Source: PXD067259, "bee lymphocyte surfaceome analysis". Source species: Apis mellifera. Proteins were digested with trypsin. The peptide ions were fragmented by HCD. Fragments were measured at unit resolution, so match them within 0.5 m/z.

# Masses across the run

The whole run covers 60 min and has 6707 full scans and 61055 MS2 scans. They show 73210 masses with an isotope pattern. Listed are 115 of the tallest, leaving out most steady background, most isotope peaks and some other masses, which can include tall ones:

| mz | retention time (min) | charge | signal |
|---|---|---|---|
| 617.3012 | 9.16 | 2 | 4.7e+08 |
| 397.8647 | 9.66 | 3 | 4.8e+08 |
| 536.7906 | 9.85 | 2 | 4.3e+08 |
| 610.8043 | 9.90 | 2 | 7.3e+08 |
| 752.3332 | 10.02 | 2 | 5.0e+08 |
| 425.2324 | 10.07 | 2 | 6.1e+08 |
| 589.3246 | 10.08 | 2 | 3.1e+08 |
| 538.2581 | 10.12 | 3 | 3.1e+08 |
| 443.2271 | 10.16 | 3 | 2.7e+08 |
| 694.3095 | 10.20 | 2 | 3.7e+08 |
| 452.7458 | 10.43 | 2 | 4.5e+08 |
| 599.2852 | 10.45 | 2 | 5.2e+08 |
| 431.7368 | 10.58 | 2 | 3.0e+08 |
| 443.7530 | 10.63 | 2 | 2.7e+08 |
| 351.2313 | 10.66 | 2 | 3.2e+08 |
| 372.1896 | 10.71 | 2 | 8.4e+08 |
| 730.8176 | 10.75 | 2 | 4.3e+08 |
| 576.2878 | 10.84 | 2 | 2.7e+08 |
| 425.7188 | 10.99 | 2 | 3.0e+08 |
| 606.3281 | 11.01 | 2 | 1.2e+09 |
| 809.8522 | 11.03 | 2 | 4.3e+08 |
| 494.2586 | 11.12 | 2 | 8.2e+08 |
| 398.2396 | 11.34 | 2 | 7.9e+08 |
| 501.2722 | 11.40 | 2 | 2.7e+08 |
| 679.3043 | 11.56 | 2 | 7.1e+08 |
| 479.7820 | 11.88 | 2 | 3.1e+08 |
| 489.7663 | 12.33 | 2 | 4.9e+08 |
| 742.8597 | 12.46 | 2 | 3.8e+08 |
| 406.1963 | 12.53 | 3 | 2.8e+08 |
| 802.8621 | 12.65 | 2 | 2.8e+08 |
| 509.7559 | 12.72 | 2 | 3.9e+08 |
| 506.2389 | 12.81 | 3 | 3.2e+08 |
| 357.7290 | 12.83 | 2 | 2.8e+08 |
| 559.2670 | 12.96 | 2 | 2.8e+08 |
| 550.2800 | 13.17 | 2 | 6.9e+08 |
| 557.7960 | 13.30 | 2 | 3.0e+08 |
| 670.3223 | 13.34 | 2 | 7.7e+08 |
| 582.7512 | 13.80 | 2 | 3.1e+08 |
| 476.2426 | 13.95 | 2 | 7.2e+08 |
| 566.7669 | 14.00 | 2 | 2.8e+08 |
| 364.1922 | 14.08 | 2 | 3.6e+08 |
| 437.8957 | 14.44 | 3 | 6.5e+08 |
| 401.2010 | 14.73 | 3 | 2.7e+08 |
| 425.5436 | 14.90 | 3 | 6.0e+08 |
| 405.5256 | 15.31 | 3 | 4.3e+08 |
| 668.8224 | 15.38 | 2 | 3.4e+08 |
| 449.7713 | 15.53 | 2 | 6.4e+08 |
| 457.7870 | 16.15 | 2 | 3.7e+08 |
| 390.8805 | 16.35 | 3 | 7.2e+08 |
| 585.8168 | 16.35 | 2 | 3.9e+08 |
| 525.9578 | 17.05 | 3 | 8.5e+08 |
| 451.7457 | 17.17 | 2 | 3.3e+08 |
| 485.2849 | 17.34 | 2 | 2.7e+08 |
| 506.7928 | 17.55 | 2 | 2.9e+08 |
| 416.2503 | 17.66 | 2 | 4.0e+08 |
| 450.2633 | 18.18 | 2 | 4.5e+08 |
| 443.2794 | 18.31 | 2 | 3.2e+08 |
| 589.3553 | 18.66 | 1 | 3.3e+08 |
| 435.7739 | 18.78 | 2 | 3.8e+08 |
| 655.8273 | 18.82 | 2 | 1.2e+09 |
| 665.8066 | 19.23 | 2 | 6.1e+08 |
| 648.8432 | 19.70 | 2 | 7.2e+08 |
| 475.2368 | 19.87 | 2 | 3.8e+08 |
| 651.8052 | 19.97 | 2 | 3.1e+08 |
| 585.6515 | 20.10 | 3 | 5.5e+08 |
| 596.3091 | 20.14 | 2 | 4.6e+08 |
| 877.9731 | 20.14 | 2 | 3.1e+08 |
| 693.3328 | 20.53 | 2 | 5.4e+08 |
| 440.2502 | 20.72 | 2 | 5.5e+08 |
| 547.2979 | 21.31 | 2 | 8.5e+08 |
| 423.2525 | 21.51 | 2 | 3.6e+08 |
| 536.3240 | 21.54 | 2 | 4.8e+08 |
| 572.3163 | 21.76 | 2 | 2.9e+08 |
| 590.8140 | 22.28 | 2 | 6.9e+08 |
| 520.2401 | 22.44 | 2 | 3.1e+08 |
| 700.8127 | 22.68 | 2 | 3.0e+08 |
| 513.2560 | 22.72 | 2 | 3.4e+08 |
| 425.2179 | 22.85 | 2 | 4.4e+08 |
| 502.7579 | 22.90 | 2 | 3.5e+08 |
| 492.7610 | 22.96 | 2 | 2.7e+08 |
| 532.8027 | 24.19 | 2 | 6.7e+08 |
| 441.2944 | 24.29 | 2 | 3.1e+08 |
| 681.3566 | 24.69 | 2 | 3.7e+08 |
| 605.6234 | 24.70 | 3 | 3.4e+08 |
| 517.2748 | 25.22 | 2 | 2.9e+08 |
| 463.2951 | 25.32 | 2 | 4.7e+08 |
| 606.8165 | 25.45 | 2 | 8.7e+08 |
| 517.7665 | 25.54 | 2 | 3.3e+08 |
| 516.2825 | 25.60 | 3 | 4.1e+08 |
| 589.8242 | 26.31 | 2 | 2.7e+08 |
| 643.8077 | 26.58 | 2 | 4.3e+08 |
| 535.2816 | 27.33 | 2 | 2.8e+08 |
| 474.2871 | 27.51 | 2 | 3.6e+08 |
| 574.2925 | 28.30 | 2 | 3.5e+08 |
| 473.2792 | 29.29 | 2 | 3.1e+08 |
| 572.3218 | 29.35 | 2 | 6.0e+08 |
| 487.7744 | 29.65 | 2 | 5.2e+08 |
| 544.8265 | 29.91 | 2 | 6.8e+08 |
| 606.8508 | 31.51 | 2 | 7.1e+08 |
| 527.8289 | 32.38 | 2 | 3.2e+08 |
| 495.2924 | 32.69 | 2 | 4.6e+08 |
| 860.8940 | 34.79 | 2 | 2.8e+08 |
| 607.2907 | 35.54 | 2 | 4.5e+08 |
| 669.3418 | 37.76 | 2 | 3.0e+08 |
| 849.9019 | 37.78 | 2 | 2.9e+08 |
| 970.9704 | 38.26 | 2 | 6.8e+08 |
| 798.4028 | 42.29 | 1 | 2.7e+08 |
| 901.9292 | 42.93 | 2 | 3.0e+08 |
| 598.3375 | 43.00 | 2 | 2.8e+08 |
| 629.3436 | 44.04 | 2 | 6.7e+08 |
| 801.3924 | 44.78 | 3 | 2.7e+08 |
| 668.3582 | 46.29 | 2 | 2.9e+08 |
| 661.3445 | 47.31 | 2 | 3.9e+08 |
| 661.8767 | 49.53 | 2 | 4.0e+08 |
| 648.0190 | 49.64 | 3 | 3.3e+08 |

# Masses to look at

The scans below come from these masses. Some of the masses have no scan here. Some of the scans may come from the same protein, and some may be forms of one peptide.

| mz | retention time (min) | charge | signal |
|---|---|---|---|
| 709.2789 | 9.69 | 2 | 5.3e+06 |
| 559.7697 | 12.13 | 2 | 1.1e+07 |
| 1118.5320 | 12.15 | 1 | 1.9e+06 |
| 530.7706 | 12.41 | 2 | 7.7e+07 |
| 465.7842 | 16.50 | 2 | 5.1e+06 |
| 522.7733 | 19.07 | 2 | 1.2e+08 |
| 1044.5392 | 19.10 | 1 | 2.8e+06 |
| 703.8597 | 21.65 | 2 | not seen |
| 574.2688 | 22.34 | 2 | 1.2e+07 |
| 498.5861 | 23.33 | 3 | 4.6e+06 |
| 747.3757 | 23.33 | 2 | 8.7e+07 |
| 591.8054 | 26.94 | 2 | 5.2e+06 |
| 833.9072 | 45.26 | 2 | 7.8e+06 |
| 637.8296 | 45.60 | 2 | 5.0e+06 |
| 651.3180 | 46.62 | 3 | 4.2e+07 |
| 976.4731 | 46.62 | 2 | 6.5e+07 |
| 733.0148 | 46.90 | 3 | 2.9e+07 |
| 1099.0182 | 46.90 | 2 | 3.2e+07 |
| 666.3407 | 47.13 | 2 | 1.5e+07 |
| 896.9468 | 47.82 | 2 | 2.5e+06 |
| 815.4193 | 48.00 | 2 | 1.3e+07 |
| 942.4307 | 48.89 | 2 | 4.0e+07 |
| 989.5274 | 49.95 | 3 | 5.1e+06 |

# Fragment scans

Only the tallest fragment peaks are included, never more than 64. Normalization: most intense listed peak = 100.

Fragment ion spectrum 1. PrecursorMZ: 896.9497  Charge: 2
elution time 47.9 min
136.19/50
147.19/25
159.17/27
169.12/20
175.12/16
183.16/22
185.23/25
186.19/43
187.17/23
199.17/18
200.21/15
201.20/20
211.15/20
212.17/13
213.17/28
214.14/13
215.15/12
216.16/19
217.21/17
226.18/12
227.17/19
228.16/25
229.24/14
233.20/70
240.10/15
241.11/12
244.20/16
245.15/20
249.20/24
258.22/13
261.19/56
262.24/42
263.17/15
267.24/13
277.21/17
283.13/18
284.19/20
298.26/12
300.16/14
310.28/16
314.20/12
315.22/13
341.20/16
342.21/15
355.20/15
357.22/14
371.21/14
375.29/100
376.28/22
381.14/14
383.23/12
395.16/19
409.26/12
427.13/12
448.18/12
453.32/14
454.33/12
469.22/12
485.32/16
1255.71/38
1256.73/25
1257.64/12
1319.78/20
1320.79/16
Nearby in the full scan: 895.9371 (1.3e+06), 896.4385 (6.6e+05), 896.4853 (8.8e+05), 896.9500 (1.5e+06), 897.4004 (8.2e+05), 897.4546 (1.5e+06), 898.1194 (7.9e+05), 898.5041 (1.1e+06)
Peptide: FINVPDIGLTM(ox)QWDK
Posterior probability: 99%
What each peak is: 147.19 [y1], 159.17 [imm(W)], 233.20 [a2], 244.20 [y2-H2O or b2-NH3], 245.15 [y2-NH3], 261.19 [b2], 262.24 [y2], 357.22 [b3-H2O], 375.29 [b3], 376.28 [b3 M+1], 448.18 [y3], 1319.78 [y11], 1320.79 [y11 M+1]

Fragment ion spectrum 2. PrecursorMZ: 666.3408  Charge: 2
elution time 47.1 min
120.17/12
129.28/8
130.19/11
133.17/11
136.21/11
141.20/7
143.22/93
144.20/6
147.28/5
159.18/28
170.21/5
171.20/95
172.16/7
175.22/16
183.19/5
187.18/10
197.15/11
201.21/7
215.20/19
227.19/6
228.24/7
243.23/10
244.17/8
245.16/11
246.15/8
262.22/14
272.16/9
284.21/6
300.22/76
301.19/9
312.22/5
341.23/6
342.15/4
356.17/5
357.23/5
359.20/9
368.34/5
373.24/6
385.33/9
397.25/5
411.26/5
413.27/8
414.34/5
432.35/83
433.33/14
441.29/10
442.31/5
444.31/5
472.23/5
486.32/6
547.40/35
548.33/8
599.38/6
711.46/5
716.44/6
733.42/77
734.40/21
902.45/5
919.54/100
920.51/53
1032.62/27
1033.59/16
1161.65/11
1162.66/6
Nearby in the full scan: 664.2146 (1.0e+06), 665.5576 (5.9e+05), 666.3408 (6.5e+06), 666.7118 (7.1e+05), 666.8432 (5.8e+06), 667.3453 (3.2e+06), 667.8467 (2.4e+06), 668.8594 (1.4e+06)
Peptide: GLEIWWDGISR
Posterior probability: 99%
What each peak is: 143.22 [a2], 159.18 [imm(W)], 171.20 [b2], 175.22 [y1], 245.16 [y2-NH3], 262.22 [y2], 272.16 [a3], 300.22 [b3], 385.33 [a4], 413.27 [b4], 432.35 [y4], 433.33 [y4 M+1], 547.40 [y5], 548.33 [y5 M+1], 599.38 [b5], 716.44 [y6-NH3], 733.42 [y6], 734.40 [y6 M+1], 902.45 [y7-NH3], 919.54 [y7], 920.51 [y7 M+1], 1032.62 [y8], 1033.59 [y8 M+1], 1161.65 [y9], 1162.66 [y9 M+1]

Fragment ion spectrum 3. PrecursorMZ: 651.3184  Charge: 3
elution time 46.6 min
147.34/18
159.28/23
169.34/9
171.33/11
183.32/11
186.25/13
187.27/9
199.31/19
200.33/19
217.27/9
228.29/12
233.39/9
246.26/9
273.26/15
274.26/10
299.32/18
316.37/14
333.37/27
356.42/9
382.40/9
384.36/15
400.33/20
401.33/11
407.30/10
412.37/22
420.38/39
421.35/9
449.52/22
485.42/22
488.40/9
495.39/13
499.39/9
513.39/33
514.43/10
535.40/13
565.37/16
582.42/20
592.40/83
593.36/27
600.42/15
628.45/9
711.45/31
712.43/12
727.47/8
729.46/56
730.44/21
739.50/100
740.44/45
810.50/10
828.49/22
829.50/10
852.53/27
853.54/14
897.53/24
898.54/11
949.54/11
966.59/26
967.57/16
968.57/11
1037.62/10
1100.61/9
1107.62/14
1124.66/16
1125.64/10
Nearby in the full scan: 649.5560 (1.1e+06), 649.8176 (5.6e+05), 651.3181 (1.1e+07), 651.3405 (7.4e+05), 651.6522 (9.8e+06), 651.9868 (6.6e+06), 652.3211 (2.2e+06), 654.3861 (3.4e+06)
Peptide: TPSGGISEVSANLFGDSWK
Posterior probability: 99%
What each peak is: 147.34 [y1], 159.28 [imm(W)], 199.31 [b2], 333.37 [y2], 400.33 [b5], 420.38 [y3], 421.35 [y3 M+1], 449.52 [b10-H2O^2], 495.39 [b6-H2O], 513.39 [b6], 514.43 [b6 M+1], 535.40 [y4], 582.42 [b7-H2O], 592.40 [y5], 593.36 [y5 M+1], 600.42 [b7], 711.45 [b8-H2O or y13-H2O^2], 729.46 [b8], 730.44 [b8 M+1], 739.50 [y6], 740.44 [y6 M+1], 810.50 [b17^2 or b9-H2O], 828.49 [b9], 829.50 [b9 M+1], 852.53 [y7], 853.54 [y7 M+1], 897.53 [b10-H2O], 898.54 [b10-H2O M+1], 949.54 [y8-NH3], 966.59 [y8], 967.57 [y8 M+1], 1037.62 [y9], 1100.61 [b12], 1107.62 [y10-NH3], 1124.66 [y10], 1125.64 [y10 M+1]

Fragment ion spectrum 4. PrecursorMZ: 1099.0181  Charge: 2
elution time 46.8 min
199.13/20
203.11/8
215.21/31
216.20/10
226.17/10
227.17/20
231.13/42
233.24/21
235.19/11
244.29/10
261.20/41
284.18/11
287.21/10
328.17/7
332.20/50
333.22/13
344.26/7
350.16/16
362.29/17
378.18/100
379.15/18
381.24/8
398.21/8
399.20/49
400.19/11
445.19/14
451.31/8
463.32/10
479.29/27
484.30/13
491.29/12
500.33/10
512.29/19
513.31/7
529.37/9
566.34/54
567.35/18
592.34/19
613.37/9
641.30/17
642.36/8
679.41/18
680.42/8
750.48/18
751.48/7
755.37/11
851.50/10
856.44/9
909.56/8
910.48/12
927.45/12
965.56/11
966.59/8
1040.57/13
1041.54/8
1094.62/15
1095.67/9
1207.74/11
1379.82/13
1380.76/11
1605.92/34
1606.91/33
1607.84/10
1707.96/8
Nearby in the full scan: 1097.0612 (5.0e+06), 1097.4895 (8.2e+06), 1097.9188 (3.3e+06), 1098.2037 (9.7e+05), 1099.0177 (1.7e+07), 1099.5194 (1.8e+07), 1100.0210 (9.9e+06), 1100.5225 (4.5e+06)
Peptide: DDFITPEGDIENTAISFANK
Posterior probability: 99%
What each peak is: 203.11 [a2], 231.13 [b2], 261.20 [y2], 332.20 [y3], 350.16 [a3], 378.18 [b3], 379.15 [b3 M+1], 463.32 [a4], 479.29 [y4], 491.29 [b4], 566.34 [y5], 567.35 [y5 M+1], 592.34 [b5], 679.41 [y6], 680.42 [y6 M+1], 750.48 [y7], 751.48 [y7 M+1], 851.50 [y8], 910.48 [y17^2], 965.56 [y9], 966.59 [y9 M+1], 1094.62 [y10], 1095.67 [y10 M+1], 1207.74 [y11], 1379.82 [y13], 1380.76 [y13 M+1], 1605.92 [y15], 1606.91 [y15 M+1]

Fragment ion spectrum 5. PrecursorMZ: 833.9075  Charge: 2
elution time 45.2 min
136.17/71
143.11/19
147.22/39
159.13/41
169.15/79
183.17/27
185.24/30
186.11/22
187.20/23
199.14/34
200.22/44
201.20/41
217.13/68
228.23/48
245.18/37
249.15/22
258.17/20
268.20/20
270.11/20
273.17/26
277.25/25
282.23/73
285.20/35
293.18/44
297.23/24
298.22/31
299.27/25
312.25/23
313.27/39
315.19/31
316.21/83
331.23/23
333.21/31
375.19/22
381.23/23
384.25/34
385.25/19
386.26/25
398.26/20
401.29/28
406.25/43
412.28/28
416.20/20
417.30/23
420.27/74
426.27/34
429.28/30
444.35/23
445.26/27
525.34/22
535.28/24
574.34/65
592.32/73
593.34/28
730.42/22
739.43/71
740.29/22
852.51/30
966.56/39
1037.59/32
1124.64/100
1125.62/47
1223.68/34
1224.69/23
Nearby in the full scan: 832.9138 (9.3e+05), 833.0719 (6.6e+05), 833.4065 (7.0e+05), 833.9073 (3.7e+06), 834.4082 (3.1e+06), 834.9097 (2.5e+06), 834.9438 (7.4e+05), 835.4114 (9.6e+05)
Relative to scan 3, this peptide measures about 285.13 Da lighter. The peaks in common include that scan's y3, y4, y5, y6, y7, y8, y9 and y10. Moved by the same mass: scan 3's b6 to 228.23 (b3 here), b7 to 315.19 (b4 here), b8 to 444.35 (b5 here).
Peptide: GGISEVSANLFGDSWK
Posterior probability: 99%
What each peak is: 147.22 [y1], 159.13 [imm(W)], 200.22 [a3], 228.23 [b3], 297.23 [b4-H2O], 315.19 [b4], 333.21 [y2], 416.20 [a5], 420.27 [y3], 426.27 [b5-H2O], 444.35 [b5], 525.34 [b6-H2O], 535.28 [y4], 592.32 [y5], 593.34 [y5 M+1], 739.43 [y6], 740.29 [y6 M+1], 852.51 [y7], 966.56 [y8], 1037.59 [y9], 1124.64 [y10], 1125.62 [y10 M+1], 1223.68 [y11], 1224.69 [y11 M+1]

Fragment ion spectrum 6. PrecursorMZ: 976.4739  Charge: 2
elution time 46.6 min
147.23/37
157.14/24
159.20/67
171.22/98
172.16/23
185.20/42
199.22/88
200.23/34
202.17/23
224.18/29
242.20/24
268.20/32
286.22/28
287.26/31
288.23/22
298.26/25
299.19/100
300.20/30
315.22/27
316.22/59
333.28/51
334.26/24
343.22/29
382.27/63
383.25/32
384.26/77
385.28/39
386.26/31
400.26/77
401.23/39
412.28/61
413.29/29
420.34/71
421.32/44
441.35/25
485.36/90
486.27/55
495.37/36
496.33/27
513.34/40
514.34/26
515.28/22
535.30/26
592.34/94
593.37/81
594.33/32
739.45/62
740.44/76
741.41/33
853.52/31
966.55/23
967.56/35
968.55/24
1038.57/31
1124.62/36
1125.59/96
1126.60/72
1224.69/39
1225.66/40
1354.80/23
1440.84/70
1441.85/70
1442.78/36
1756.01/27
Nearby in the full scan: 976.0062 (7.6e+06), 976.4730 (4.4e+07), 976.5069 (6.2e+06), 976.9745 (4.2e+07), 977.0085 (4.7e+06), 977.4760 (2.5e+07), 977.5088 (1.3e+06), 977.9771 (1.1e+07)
Same neutral mass as scan 3, at another charge and at about the same time. Shared peaks include scan 3's y1, y2, y3, y4, y5, y6, y8 and y10.
Peptide: TPSGGISEVSANLFGDSWK
Posterior probability: 99%
What each peak is: 147.23 [y1], 159.20 [imm(W)], 171.22 [a2], 199.22 [b2], 268.20 [b3-H2O], 286.22 [b3], 315.22 [a4 or y2-H2O], 333.28 [y2], 343.22 [b4], 382.27 [b5-H2O], 400.26 [b5], 420.34 [y3], 485.36 [a6], 495.37 [b6-H2O], 513.34 [b6], 535.30 [y4], 592.34 [y5], 739.45 [y6], 966.55 [y8], 967.56 [p-H2O^2], 1124.62 [y10]

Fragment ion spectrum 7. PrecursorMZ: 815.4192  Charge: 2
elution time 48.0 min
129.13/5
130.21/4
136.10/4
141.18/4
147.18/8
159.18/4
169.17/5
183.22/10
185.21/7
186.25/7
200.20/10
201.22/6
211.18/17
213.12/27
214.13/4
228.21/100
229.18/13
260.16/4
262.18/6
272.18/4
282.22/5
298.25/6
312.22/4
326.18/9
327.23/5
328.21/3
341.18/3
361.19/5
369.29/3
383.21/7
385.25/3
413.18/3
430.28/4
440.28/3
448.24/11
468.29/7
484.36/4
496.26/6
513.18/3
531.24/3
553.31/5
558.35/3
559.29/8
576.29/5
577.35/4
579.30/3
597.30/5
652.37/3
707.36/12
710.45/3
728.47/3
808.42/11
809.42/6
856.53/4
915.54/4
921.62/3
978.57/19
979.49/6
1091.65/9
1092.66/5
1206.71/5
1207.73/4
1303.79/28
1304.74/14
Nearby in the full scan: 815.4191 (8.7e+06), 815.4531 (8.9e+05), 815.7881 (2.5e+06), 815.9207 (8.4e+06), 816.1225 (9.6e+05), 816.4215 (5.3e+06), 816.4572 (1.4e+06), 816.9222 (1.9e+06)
Relative to scan 1, the neutral mass is about 163.06 Da lighter. Shared peaks include that scan's y1, y2 and y3.
Peptide: INVPDIGLTMQWDK
Posterior probability: 99%
What each peak is: 129.13 [y1-H2O], 147.18 [y1], 159.18 [imm(W)], 200.20 [a2], 211.18 [b2-NH3], 228.21 [b2], 262.18 [y2], 327.23 [b3], 430.28 [y3-H2O], 448.24 [y3], 558.35 [y4-H2O], 559.29 [y4-NH3], 576.29 [y4], 707.36 [y5], 808.42 [y6], 809.42 [y6 M+1], 921.62 [y7], 978.57 [y8], 979.49 [y8 M+1], 1091.65 [y9], 1092.66 [y9 M+1], 1206.71 [y10], 1207.73 [y10 M+1], 1303.79 [y11], 1304.74 [y11 M+1]

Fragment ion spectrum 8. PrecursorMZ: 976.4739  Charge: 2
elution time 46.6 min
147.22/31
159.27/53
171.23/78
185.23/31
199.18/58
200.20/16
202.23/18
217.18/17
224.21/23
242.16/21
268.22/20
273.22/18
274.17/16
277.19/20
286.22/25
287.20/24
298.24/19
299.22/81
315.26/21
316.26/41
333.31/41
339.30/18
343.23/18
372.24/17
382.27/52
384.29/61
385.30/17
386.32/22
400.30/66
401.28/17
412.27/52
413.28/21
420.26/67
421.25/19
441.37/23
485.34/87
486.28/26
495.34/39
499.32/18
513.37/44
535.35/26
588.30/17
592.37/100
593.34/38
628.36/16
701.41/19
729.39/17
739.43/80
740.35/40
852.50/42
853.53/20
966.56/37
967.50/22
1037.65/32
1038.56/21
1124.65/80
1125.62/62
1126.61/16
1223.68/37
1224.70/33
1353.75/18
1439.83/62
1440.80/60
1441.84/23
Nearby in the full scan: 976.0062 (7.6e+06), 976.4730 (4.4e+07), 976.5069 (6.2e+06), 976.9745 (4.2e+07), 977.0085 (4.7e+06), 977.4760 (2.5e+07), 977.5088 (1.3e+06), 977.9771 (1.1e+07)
Same precursor as scan 6 and at about the same time. Recurring here: that scan's y1, y2, y3, y4, y5, y6, y8 and y10.
Peptide: TPSGGISEVSANLFGDSWK
Posterior probability: 99%
What each peak is: 147.22 [y1], 159.27 [imm(W)], 171.23 [a2], 199.18 [b2], 268.22 [b3-H2O], 286.22 [b3], 315.26 [a4 or y2-H2O], 316.26 [y2-NH3], 333.31 [y2], 343.23 [b4], 372.24 [a5], 382.27 [b5-H2O], 400.30 [b5], 401.28 [b5 M+1], 420.26 [y3], 421.25 [y3 M+1], 485.34 [a6], 495.34 [b6-H2O], 513.37 [b6], 535.35 [y4], 592.37 [y5], 593.34 [y5 M+1], 701.41 [a8], 729.39 [b8], 739.43 [y6], 740.35 [y6 M+1], 852.50 [y7], 853.53 [y7 M+1], 966.56 [y8], 1037.65 [y9], 1038.56 [y9 M+1], 1124.65 [y10], 1125.62 [y10 M+1], 1223.68 [y11], 1224.70 [y11 M+1], 1439.83 [y13], 1440.80 [y13 M+1]

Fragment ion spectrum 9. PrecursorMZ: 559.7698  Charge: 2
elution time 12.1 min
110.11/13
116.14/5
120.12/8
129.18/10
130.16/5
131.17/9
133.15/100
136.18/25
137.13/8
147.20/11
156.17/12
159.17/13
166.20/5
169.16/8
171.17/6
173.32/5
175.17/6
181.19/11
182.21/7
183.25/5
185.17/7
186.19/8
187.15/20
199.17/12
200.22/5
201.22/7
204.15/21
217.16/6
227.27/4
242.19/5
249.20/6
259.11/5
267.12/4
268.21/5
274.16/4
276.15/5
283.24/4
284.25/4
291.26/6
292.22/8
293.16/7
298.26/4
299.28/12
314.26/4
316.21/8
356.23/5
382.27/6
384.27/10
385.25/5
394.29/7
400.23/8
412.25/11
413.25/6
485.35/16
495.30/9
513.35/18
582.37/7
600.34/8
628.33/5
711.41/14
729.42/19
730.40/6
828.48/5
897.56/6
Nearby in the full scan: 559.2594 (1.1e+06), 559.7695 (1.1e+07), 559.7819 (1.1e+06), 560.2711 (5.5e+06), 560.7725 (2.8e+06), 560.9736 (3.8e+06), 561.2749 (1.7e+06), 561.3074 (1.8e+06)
Relative to scan 6, the neutral mass is about 833.41 Da lighter. The peaks in common include scan 6's b2, b5 and b6. Shifted by that mass: that scan's y8 to 133.15 (y1 here), y10 to 291.26 (y3 here).
Peptide: TPSGGISEVSAN
Posterior probability: 99%
What each peak is: 116.14 [y1-NH3], 133.15 [y1], 171.17 [a2], 181.19 [b2-H2O], 186.19 [y2-H2O], 187.15 [y2-NH3], 199.17 [b2], 204.15 [y2], 268.21 [b3-H2O], 274.16 [y3-NH3], 291.26 [y3], 382.27 [b5-H2O], 400.23 [b5], 485.35 [a6], 495.30 [b6-H2O], 513.35 [b6], 582.37 [b7-H2O], 600.34 [b7], 711.41 [b8-H2O], 729.42 [b8], 730.40 [b8 M+1], 828.48 [b9], 897.56 [b10-H2O]

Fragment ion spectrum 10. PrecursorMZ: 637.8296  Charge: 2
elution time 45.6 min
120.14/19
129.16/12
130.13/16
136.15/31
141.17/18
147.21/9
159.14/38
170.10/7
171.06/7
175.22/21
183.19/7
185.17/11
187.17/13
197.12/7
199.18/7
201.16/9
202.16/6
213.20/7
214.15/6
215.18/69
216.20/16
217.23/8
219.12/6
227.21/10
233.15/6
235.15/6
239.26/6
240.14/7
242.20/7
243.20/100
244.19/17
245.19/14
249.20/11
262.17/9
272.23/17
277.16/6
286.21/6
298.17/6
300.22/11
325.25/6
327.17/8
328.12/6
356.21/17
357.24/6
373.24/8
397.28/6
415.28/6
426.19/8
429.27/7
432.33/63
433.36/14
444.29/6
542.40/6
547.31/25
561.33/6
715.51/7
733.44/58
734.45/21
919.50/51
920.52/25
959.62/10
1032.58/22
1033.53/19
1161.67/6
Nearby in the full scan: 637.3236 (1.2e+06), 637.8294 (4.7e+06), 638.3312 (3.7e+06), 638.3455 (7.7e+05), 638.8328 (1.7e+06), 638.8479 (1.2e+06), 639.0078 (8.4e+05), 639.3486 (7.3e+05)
Compared with scan 2, this peptide measures about 57.02 Da lighter. Shared peaks include that scan's y1, y2, y4, y5, y6, y7, y8 and y9. Moved by the same mass: that scan's b3 to 243.20 (b2 here), b4 to 356.21 (b3 here), b5 to 542.40 (b4 here).
Peptide: LEIWWDGISR
Posterior probability: 99%
What each peak is: 159.14 [imm(W)], 175.22 [y1], 215.18 [a2], 243.20 [b2], 262.17 [y2], 356.21 [b3], 415.28 [y4-NH3], 432.33 [y4], 433.36 [y4 M+1], 542.40 [b4], 547.31 [y5], 715.51 [y6-H2O], 733.44 [y6], 734.45 [y6 M+1], 919.50 [y7], 920.52 [y7 M+1], 1032.58 [y8], 1161.67 [y9]

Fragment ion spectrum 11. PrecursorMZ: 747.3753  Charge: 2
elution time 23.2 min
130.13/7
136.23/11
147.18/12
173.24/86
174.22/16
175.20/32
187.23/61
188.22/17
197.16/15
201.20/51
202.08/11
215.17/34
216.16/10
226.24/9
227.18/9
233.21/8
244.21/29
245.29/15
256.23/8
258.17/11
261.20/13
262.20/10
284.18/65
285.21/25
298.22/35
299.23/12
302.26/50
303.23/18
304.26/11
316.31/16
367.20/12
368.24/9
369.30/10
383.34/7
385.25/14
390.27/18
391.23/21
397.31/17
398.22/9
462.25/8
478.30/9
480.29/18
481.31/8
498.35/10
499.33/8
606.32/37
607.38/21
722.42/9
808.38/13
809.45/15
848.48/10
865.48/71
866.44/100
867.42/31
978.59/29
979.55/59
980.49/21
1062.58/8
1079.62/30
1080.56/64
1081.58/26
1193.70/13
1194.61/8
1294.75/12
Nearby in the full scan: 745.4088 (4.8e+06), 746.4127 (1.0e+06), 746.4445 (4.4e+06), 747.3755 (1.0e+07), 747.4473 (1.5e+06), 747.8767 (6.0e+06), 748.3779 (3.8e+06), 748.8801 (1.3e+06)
Peptide: SITLTIGSDQSSER
Posterior probability: 99%
What each peak is: 173.24 [a2], 175.20 [y1], 201.20 [b2], 284.18 [b3-H2O], 302.26 [b3], 304.26 [y2], 391.23 [y3], 397.31 [b4-H2O], 478.30 [y4], 498.35 [b5-H2O], 606.32 [y5], 808.38 [y7], 865.48 [y8], 978.59 [y9], 1062.58 [y10-NH3], 1079.62 [y10]

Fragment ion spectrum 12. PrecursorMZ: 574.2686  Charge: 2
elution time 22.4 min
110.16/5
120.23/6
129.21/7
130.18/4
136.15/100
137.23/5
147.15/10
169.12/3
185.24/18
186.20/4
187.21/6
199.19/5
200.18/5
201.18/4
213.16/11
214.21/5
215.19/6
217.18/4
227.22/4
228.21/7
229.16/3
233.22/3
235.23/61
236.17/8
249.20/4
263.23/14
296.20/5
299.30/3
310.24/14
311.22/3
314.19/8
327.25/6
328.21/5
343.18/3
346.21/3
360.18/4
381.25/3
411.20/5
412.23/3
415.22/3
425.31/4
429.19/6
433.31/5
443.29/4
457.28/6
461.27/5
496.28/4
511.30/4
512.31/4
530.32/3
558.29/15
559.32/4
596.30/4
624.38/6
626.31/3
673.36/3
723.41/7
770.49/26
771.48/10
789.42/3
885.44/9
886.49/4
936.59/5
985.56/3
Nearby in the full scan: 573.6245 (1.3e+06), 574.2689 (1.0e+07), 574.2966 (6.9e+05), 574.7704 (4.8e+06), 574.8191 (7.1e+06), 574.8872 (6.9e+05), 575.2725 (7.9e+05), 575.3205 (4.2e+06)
Peptide: YVDPDTFYK
Posterior probability: 99%
What each peak is: 120.23 [imm(F)], 129.21 [y1-H2O], 147.15 [y1], 235.23 [a2], 263.23 [b2], 310.24 [y2], 360.18 [b3-H2O], 443.29 [y7^2], 558.29 [y4], 559.32 [y4 M+1], 770.49 [y6], 771.48 [y6 M+1], 885.44 [y7], 886.49 [y7 M+1]

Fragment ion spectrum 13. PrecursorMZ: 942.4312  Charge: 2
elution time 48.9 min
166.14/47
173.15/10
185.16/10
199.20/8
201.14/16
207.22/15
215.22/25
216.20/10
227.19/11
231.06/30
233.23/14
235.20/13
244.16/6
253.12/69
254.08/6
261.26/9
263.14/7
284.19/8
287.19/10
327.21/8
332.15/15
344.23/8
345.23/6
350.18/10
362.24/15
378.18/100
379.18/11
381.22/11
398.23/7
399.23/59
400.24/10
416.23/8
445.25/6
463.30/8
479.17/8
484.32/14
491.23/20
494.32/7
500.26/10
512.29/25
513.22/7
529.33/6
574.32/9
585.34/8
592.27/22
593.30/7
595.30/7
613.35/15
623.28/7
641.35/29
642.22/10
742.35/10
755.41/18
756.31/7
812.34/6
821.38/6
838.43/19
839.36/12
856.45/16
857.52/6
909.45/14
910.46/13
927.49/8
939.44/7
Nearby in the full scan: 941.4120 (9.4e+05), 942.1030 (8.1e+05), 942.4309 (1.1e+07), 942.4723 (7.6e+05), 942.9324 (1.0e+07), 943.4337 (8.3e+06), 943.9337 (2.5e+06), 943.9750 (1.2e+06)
Relative to scan 4, the neutral mass is about 313.17 Da lighter. Recurring here: that scan's b2, b3, b4 and b5. Moved by the same mass: that scan's y4 to 166.14 (y1 here), y5 to 253.12 (y2 here).
Peptide: DDFITPEGDIENTAISF
Posterior probability: 90%
What each peak is: 166.14 [y1], 231.06 [b2], 253.12 [y2], 350.18 [a3], 378.18 [b3], 379.18 [b3 M+1], 463.30 [a4], 491.23 [b4], 574.32 [b5-H2O], 592.27 [b5], 593.30 [b5 M+1]

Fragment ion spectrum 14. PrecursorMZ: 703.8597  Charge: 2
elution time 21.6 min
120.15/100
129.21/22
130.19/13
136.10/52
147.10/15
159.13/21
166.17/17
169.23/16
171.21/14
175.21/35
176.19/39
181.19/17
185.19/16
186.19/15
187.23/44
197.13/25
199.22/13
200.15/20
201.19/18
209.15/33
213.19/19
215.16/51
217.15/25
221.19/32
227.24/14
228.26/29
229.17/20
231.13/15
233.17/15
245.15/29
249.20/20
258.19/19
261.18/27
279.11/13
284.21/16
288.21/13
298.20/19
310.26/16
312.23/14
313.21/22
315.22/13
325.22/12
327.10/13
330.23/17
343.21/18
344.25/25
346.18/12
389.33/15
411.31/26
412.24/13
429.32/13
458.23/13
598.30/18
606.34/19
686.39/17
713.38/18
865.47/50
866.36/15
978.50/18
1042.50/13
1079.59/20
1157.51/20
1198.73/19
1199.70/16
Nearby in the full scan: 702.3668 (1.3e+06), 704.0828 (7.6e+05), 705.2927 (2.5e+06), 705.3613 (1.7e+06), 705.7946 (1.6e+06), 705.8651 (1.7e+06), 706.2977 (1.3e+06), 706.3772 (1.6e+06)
Compared with scan 11, this peptide measures about 87.03 Da lighter. Recurring here: that scan's y1, y5, y8, y9 and y10. Shifted by that mass: that scan's b3 to 215.16 (b2 here).
Peptide: ITLTIGSDQSSER
Posterior probability: 99%
What each peak is: 175.21 [y1], 187.23 [a2], 197.13 [b2-H2O], 215.16 [b2], 310.26 [b3-H2O], 411.31 [b4-H2O], 429.32 [b4], 606.34 [y5], 686.39 [b7], 865.47 [y8], 866.36 [y8 M+1], 978.50 [y9], 1079.59 [y10]

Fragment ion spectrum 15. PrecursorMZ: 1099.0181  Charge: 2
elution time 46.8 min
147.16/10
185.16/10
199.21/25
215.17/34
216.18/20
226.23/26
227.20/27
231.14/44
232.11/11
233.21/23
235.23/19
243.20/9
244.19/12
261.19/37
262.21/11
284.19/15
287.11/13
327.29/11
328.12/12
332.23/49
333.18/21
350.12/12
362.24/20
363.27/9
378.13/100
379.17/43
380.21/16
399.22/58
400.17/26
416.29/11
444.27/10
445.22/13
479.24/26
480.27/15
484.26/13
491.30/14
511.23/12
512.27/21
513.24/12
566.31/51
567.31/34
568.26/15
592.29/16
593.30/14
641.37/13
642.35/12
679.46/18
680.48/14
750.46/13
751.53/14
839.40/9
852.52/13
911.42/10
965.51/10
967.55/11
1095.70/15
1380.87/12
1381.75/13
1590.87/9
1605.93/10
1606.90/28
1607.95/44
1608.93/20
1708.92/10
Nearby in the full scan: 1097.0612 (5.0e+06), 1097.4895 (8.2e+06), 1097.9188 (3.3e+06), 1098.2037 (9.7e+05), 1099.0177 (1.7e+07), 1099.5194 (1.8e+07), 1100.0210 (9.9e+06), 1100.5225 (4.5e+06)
Same precursor as scan 4 and at about the same time. Recurring here: that scan's y2, y3, y4, y5, y6, y7, y9 and y15.
Peptide: DDFITPEGDIENTAISFANK
Posterior probability: 99%
What each peak is: 147.16 [y1], 231.14 [b2], 243.20 [y2-H2O], 244.19 [y2-NH3], 261.19 [y2], 332.23 [y3], 350.12 [a3], 378.13 [b3], 479.24 [y4], 491.30 [b4], 566.31 [y5], 592.29 [b5], 679.46 [y6], 750.46 [y7], 965.51 [y9], 1605.93 [y15]

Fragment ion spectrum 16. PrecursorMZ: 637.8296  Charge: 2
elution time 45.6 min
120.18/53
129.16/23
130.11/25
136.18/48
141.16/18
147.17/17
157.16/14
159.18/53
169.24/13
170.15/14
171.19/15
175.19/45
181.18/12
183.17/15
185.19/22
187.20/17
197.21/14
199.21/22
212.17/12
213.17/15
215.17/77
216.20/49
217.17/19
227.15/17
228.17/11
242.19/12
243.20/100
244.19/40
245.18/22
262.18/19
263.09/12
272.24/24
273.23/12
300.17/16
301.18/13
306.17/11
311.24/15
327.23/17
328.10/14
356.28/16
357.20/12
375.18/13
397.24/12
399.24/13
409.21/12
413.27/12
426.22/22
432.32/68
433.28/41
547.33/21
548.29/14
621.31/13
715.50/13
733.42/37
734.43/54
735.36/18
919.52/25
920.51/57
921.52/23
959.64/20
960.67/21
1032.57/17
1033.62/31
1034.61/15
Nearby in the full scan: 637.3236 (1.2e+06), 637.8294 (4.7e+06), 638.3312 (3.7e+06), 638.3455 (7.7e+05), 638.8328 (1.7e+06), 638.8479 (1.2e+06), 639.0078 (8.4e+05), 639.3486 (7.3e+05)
Same precursor as scan 10 and at about the same time. Recurring here: that scan's b3, y1, y2, y4, y5, y6, y7 and y8.
Peptide: LEIWWDGISR
Posterior probability: 99%
What each peak is: 157.16 [y1-H2O], 159.18 [imm(W)], 175.19 [y1], 215.17 [a2], 243.20 [b2], 262.18 [y2], 356.28 [b3], 375.18 [y3], 432.32 [y4], 547.33 [y5], 733.42 [y6], 919.52 [y7], 1032.57 [y8]

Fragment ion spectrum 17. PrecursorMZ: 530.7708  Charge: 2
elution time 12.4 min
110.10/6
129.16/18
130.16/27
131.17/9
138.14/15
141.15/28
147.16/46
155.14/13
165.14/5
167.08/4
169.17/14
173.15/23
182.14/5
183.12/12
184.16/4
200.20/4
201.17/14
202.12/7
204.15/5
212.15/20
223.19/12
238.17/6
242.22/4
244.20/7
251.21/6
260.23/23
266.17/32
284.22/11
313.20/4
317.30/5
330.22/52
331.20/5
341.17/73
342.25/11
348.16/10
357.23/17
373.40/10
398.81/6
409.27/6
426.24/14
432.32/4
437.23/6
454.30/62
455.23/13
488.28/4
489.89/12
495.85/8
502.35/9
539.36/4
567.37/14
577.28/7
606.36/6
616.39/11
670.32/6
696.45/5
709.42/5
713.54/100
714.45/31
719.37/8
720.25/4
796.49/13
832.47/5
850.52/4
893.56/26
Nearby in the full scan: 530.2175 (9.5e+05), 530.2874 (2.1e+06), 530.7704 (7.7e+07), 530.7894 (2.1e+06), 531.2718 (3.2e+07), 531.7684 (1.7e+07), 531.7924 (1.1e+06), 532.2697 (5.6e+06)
Peptide: EAM(ox)PNEIIK
Posterior probability: 99%
What each peak is: 129.16 [y1-H2O], 130.16 [y1-NH3], 147.16 [y1], 173.15 [a2], 183.12 [b2-H2O], 201.17 [b2], 242.22 [y2-H2O], 260.23 [y2], 330.22 [b3-H2O], 348.16 [b3], 357.23 [y6^2], 373.40 [y3], 502.35 [y4], 616.39 [y5], 670.32 [b6-H2O], 696.45 [y6-NH3], 713.54 [y6], 714.45 [y6 M+1]

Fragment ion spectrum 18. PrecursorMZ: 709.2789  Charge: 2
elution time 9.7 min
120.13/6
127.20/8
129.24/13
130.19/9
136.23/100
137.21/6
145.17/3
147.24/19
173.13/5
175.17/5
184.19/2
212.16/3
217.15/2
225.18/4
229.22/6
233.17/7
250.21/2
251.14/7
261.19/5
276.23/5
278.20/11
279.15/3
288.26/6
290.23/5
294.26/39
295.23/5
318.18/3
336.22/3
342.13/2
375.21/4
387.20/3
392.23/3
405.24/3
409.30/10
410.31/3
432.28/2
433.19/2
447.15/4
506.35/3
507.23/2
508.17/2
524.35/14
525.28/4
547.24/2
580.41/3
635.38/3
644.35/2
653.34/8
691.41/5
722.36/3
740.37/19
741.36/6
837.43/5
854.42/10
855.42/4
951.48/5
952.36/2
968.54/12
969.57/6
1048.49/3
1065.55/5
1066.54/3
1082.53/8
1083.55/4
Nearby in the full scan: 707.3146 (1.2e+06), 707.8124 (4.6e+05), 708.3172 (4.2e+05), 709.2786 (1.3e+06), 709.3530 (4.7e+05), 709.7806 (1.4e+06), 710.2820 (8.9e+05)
Peptide: GDYNNNSEDDFK
Posterior probability: 99%
What each peak is: 120.13 [imm(F)], 129.24 [y1-H2O], 136.23 [imm(Y)], 145.17 [a2], 147.24 [y1], 173.13 [b2], 276.23 [y2-H2O], 294.26 [y2], 318.18 [b3-H2O], 336.22 [b3], 392.23 [y3-NH3], 409.30 [y3], 410.31 [y3 M+1], 432.28 [b4-H2O], 506.35 [y4-H2O], 524.35 [y4], 525.28 [y4 M+1], 547.24 [b5-NH3], 635.38 [y5-H2O], 653.34 [y5], 722.36 [y6-H2O], 740.37 [y6], 741.36 [y6 M+1], 837.43 [y7-NH3], 854.42 [y7], 855.42 [y7 M+1], 951.48 [y8-NH3], 952.36 [y8-NH3 M+1], 968.54 [y8], 969.57 [y8 M+1], 1065.55 [y9-NH3], 1066.54 [y9-NH3 M+1], 1082.53 [y9], 1083.55 [y9 M+1]

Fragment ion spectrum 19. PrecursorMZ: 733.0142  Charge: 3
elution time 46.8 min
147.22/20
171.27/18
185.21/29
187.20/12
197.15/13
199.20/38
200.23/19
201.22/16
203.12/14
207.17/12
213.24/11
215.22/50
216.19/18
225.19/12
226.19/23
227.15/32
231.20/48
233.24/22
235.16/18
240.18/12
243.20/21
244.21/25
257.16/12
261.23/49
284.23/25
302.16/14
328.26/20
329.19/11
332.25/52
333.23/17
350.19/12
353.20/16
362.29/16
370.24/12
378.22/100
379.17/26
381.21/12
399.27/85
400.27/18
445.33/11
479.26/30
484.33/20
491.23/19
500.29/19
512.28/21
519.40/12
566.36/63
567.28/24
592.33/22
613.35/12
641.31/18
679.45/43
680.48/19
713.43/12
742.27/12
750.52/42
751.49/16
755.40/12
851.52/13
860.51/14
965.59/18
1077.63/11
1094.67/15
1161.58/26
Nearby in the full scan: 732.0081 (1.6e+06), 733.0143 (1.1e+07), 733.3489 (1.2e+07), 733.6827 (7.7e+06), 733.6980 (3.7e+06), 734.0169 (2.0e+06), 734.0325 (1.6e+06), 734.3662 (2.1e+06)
Same neutral mass as scan 4, in a different charge state and at about the same time. Shared peaks include that scan's y3, y4, y5, y6, y7, y8, y9 and y10.
Peptide: DDFITPEGDIENTAISFANK
Posterior probability: 99%
What each peak is: 147.22 [y1], 203.12 [a2], 231.20 [b2], 240.18 [y4^2], 243.20 [y2-H2O], 244.21 [y2-NH3], 261.23 [y2], 332.25 [y3], 350.19 [a3], 378.22 [b3], 379.17 [b3 M+1], 479.26 [y4], 491.23 [b4], 566.36 [y5], 567.28 [y5 M+1], 592.33 [b5], 679.45 [y6], 680.48 [y6 M+1], 750.52 [y7], 751.49 [y7 M+1], 851.52 [y8], 965.59 [y9], 1077.63 [y10-NH3], 1094.67 [y10]

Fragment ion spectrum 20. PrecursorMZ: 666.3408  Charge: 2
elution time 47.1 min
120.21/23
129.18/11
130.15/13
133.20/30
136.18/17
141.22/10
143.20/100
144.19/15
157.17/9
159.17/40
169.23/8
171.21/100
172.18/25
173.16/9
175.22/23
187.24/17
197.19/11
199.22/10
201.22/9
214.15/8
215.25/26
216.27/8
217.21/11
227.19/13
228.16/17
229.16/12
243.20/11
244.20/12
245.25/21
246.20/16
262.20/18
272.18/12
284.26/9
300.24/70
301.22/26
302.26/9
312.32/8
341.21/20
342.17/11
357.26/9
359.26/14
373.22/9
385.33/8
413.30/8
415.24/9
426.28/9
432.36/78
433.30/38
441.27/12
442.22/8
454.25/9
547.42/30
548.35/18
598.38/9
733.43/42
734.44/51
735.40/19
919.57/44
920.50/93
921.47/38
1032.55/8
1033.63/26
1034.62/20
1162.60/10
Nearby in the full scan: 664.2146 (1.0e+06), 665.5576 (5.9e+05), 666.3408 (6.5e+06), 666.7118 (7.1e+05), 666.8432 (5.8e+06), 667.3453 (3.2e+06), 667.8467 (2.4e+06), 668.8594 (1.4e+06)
The same precursor as scan 2 and at about the same time. Recurring here: scan 2's b4, y1, y2, y4, y5, y6, y7 and y8.
Peptide: GLEIWWDGISR
Posterior probability: 99%
What each peak is: 143.20 [a2], 157.17 [y1-H2O], 159.17 [imm(W)], 171.21 [b2], 175.22 [y1], 244.20 [y2-H2O], 245.25 [y2-NH3], 262.20 [y2], 272.18 [a3], 300.24 [b3], 385.33 [a4], 413.30 [b4], 432.36 [y4], 547.42 [y5], 733.43 [y6], 919.57 [y7], 1032.55 [y8]

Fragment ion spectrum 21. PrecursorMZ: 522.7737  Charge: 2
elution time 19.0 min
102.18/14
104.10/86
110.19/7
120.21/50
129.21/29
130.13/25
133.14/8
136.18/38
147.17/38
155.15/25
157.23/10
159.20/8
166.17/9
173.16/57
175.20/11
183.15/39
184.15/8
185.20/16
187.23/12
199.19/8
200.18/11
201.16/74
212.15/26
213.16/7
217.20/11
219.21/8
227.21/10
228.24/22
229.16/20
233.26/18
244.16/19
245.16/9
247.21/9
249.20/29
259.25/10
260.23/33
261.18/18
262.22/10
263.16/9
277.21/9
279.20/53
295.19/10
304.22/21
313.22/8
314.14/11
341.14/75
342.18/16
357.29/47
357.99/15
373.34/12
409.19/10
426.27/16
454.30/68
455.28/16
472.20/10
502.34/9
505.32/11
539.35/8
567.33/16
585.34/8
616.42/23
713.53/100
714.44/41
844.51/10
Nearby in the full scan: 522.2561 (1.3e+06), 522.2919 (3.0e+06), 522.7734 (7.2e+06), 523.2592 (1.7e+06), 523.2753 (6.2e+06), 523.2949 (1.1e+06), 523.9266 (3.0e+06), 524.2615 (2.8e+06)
Against scan 17, the neutral mass is about 15.99 Da lighter. Recurring here: that scan's b2, y1, y2, y3, y4, y5, y6 and y6^2.
Peptide: EAMPNEIIK
Posterior probability: 99%
What each peak is: 102.18 [a1], 104.10 [imm(M)], 129.21 [y1-H2O], 147.17 [y1], 173.16 [a2], 183.15 [b2-H2O], 201.16 [b2], 260.23 [y2], 304.22 [a3], 314.14 [b3-H2O], 357.29 [y6^2], 373.34 [y3], 502.34 [y4], 616.42 [y5], 713.53 [y6], 714.44 [y6 M+1], 844.51 [y7]

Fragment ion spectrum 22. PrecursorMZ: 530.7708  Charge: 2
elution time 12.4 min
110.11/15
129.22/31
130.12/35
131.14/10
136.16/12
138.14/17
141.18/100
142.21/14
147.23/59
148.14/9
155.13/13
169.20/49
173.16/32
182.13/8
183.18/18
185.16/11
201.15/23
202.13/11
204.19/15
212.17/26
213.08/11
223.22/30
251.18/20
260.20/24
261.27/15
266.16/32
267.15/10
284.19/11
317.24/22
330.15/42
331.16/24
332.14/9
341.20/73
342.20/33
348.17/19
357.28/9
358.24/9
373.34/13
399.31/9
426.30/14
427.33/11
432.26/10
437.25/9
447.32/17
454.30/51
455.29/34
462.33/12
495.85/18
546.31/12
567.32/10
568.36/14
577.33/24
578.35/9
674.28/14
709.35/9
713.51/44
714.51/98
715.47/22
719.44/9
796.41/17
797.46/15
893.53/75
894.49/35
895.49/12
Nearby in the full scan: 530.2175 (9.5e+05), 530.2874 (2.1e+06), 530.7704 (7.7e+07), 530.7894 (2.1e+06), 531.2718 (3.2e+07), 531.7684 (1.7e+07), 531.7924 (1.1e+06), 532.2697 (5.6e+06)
Same precursor as scan 17 and at about the same time. Shared peaks include that scan's b2, b3, y1, y2, y3, y6 and y6^2.
Peptide: EAM(ox)PNEIIK
Posterior probability: 99%
What each peak is: 129.22 [y1-H2O], 147.23 [y1], 173.16 [a2], 183.18 [b2-H2O], 201.15 [b2], 260.20 [y2], 330.15 [b3-H2O], 348.17 [b3], 357.28 [y6^2], 373.34 [y3], 713.51 [y6]

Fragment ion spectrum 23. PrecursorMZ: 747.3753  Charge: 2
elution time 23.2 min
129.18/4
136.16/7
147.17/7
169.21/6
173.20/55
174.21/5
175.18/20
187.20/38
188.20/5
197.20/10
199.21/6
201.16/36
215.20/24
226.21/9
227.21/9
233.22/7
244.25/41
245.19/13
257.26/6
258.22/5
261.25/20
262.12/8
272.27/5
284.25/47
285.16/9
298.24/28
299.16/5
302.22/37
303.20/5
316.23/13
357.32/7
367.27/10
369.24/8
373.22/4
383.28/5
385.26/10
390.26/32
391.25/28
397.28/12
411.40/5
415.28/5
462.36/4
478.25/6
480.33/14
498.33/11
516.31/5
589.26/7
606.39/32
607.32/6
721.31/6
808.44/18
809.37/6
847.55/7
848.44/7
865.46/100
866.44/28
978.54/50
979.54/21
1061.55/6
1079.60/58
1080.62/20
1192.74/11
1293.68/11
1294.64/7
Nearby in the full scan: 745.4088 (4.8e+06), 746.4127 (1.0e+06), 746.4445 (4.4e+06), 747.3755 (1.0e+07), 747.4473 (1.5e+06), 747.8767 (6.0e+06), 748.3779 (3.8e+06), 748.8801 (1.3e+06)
The same precursor as scan 11 and at about the same time. The peaks in common include that scan's y1, y3, y4, y5, y7, y8, y9 and y10.
Peptide: SITLTIGSDQSSER
Posterior probability: 99%
What each peak is: 173.20 [a2], 175.18 [y1], 201.16 [b2], 284.25 [b3-H2O], 302.22 [b3], 373.22 [y3-H2O], 391.25 [y3], 397.28 [b4-H2O], 415.28 [b4], 478.25 [y4], 498.33 [b5-H2O], 516.31 [b5], 589.26 [y5-NH3], 606.39 [y5], 607.32 [y5 M+1], 721.31 [y6], 808.44 [y7], 809.37 [y7 M+1], 847.55 [y8-H2O], 848.44 [y8-NH3], 865.46 [y8], 866.44 [y8 M+1], 978.54 [y9], 979.54 [y9 M+1], 1061.55 [y10-H2O], 1079.60 [y10], 1080.62 [y10 M+1], 1192.74 [y11], 1293.68 [y12], 1294.64 [y12 M+1]

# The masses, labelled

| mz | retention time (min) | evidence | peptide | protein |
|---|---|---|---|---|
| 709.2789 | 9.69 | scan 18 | GDYNNNSEDDFK | Hemocytin isoform X1 (A0A7M7GRN2) |
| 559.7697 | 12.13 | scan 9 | TPSGGISEVSAN | Hemocytin isoform X1 (A0A7M7GRN2) |
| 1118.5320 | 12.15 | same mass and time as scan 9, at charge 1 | TPSGGISEVSAN | Hemocytin isoform X1 (A0A7M7GRN2) |
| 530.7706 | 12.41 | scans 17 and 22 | EAM(ox)PNEIIK | Hemocytin isoform X1 (A0A7M7GRN2) |
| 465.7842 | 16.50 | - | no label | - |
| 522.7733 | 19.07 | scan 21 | EAMPNEIIK | Hemocytin isoform X1 (A0A7M7GRN2) |
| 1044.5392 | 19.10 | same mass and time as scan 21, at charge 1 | EAMPNEIIK | Hemocytin isoform X1 (A0A7M7GRN2) |
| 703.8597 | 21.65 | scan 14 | ITLTIGSDQSSER | Hemocytin isoform X1 (A0A7M7GRN2) |
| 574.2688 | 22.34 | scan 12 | YVDPDTFYK | Hemocytin isoform X1 (A0A7M7GRN2) |
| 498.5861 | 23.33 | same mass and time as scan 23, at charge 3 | SITLTIGSDQSSER | Hemocytin isoform X1 (A0A7M7GRN2) |
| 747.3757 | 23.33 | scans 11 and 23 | SITLTIGSDQSSER | Hemocytin isoform X1 (A0A7M7GRN2) |
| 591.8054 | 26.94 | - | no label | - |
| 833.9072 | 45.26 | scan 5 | GGISEVSANLFGDSWK | Hemocytin isoform X1 (A0A7M7GRN2) |
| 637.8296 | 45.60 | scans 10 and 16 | LEIWWDGISR | Hemocytin isoform X1 (A0A7M7GRN2) |
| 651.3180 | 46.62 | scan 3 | TPSGGISEVSANLFGDSWK | Hemocytin isoform X1 (A0A7M7GRN2) |
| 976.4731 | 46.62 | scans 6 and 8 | TPSGGISEVSANLFGDSWK | Hemocytin isoform X1 (A0A7M7GRN2) |
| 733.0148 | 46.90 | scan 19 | DDFITPEGDIENTAISFANK | Hemocytin isoform X1 (A0A7M7GRN2) |
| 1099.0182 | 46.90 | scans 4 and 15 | DDFITPEGDIENTAISFANK | Hemocytin isoform X1 (A0A7M7GRN2) |
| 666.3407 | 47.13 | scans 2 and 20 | GLEIWWDGISR | Hemocytin isoform X1 (A0A7M7GRN2) |
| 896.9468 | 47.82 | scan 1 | FINVPDIGLTM(ox)QWDK | Hemocytin isoform X1 (A0A7M7GRN2) |
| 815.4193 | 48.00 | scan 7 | INVPDIGLTMQWDK | Hemocytin isoform X1 (A0A7M7GRN2) |
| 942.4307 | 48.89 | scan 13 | DDFITPEGDIENTAISF | Hemocytin isoform X1 (A0A7M7GRN2) |
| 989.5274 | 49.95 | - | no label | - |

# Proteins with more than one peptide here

- Scans 1, 2, 3, 4, 5, 6, 7, 8, 9, 10, 11, 12, 13, 14, 15, 16, 17, 18, 19, 20, 21, 22 and 23: 14 peptides of Hemocytin isoform X1 (LOC411597, A0A7M7GRN2). These scans cover residues 876-886, 912-931, 978-986, 1125-1133, 1297-1310, 1337-1351 and 1372-1402 of its 3923 residues.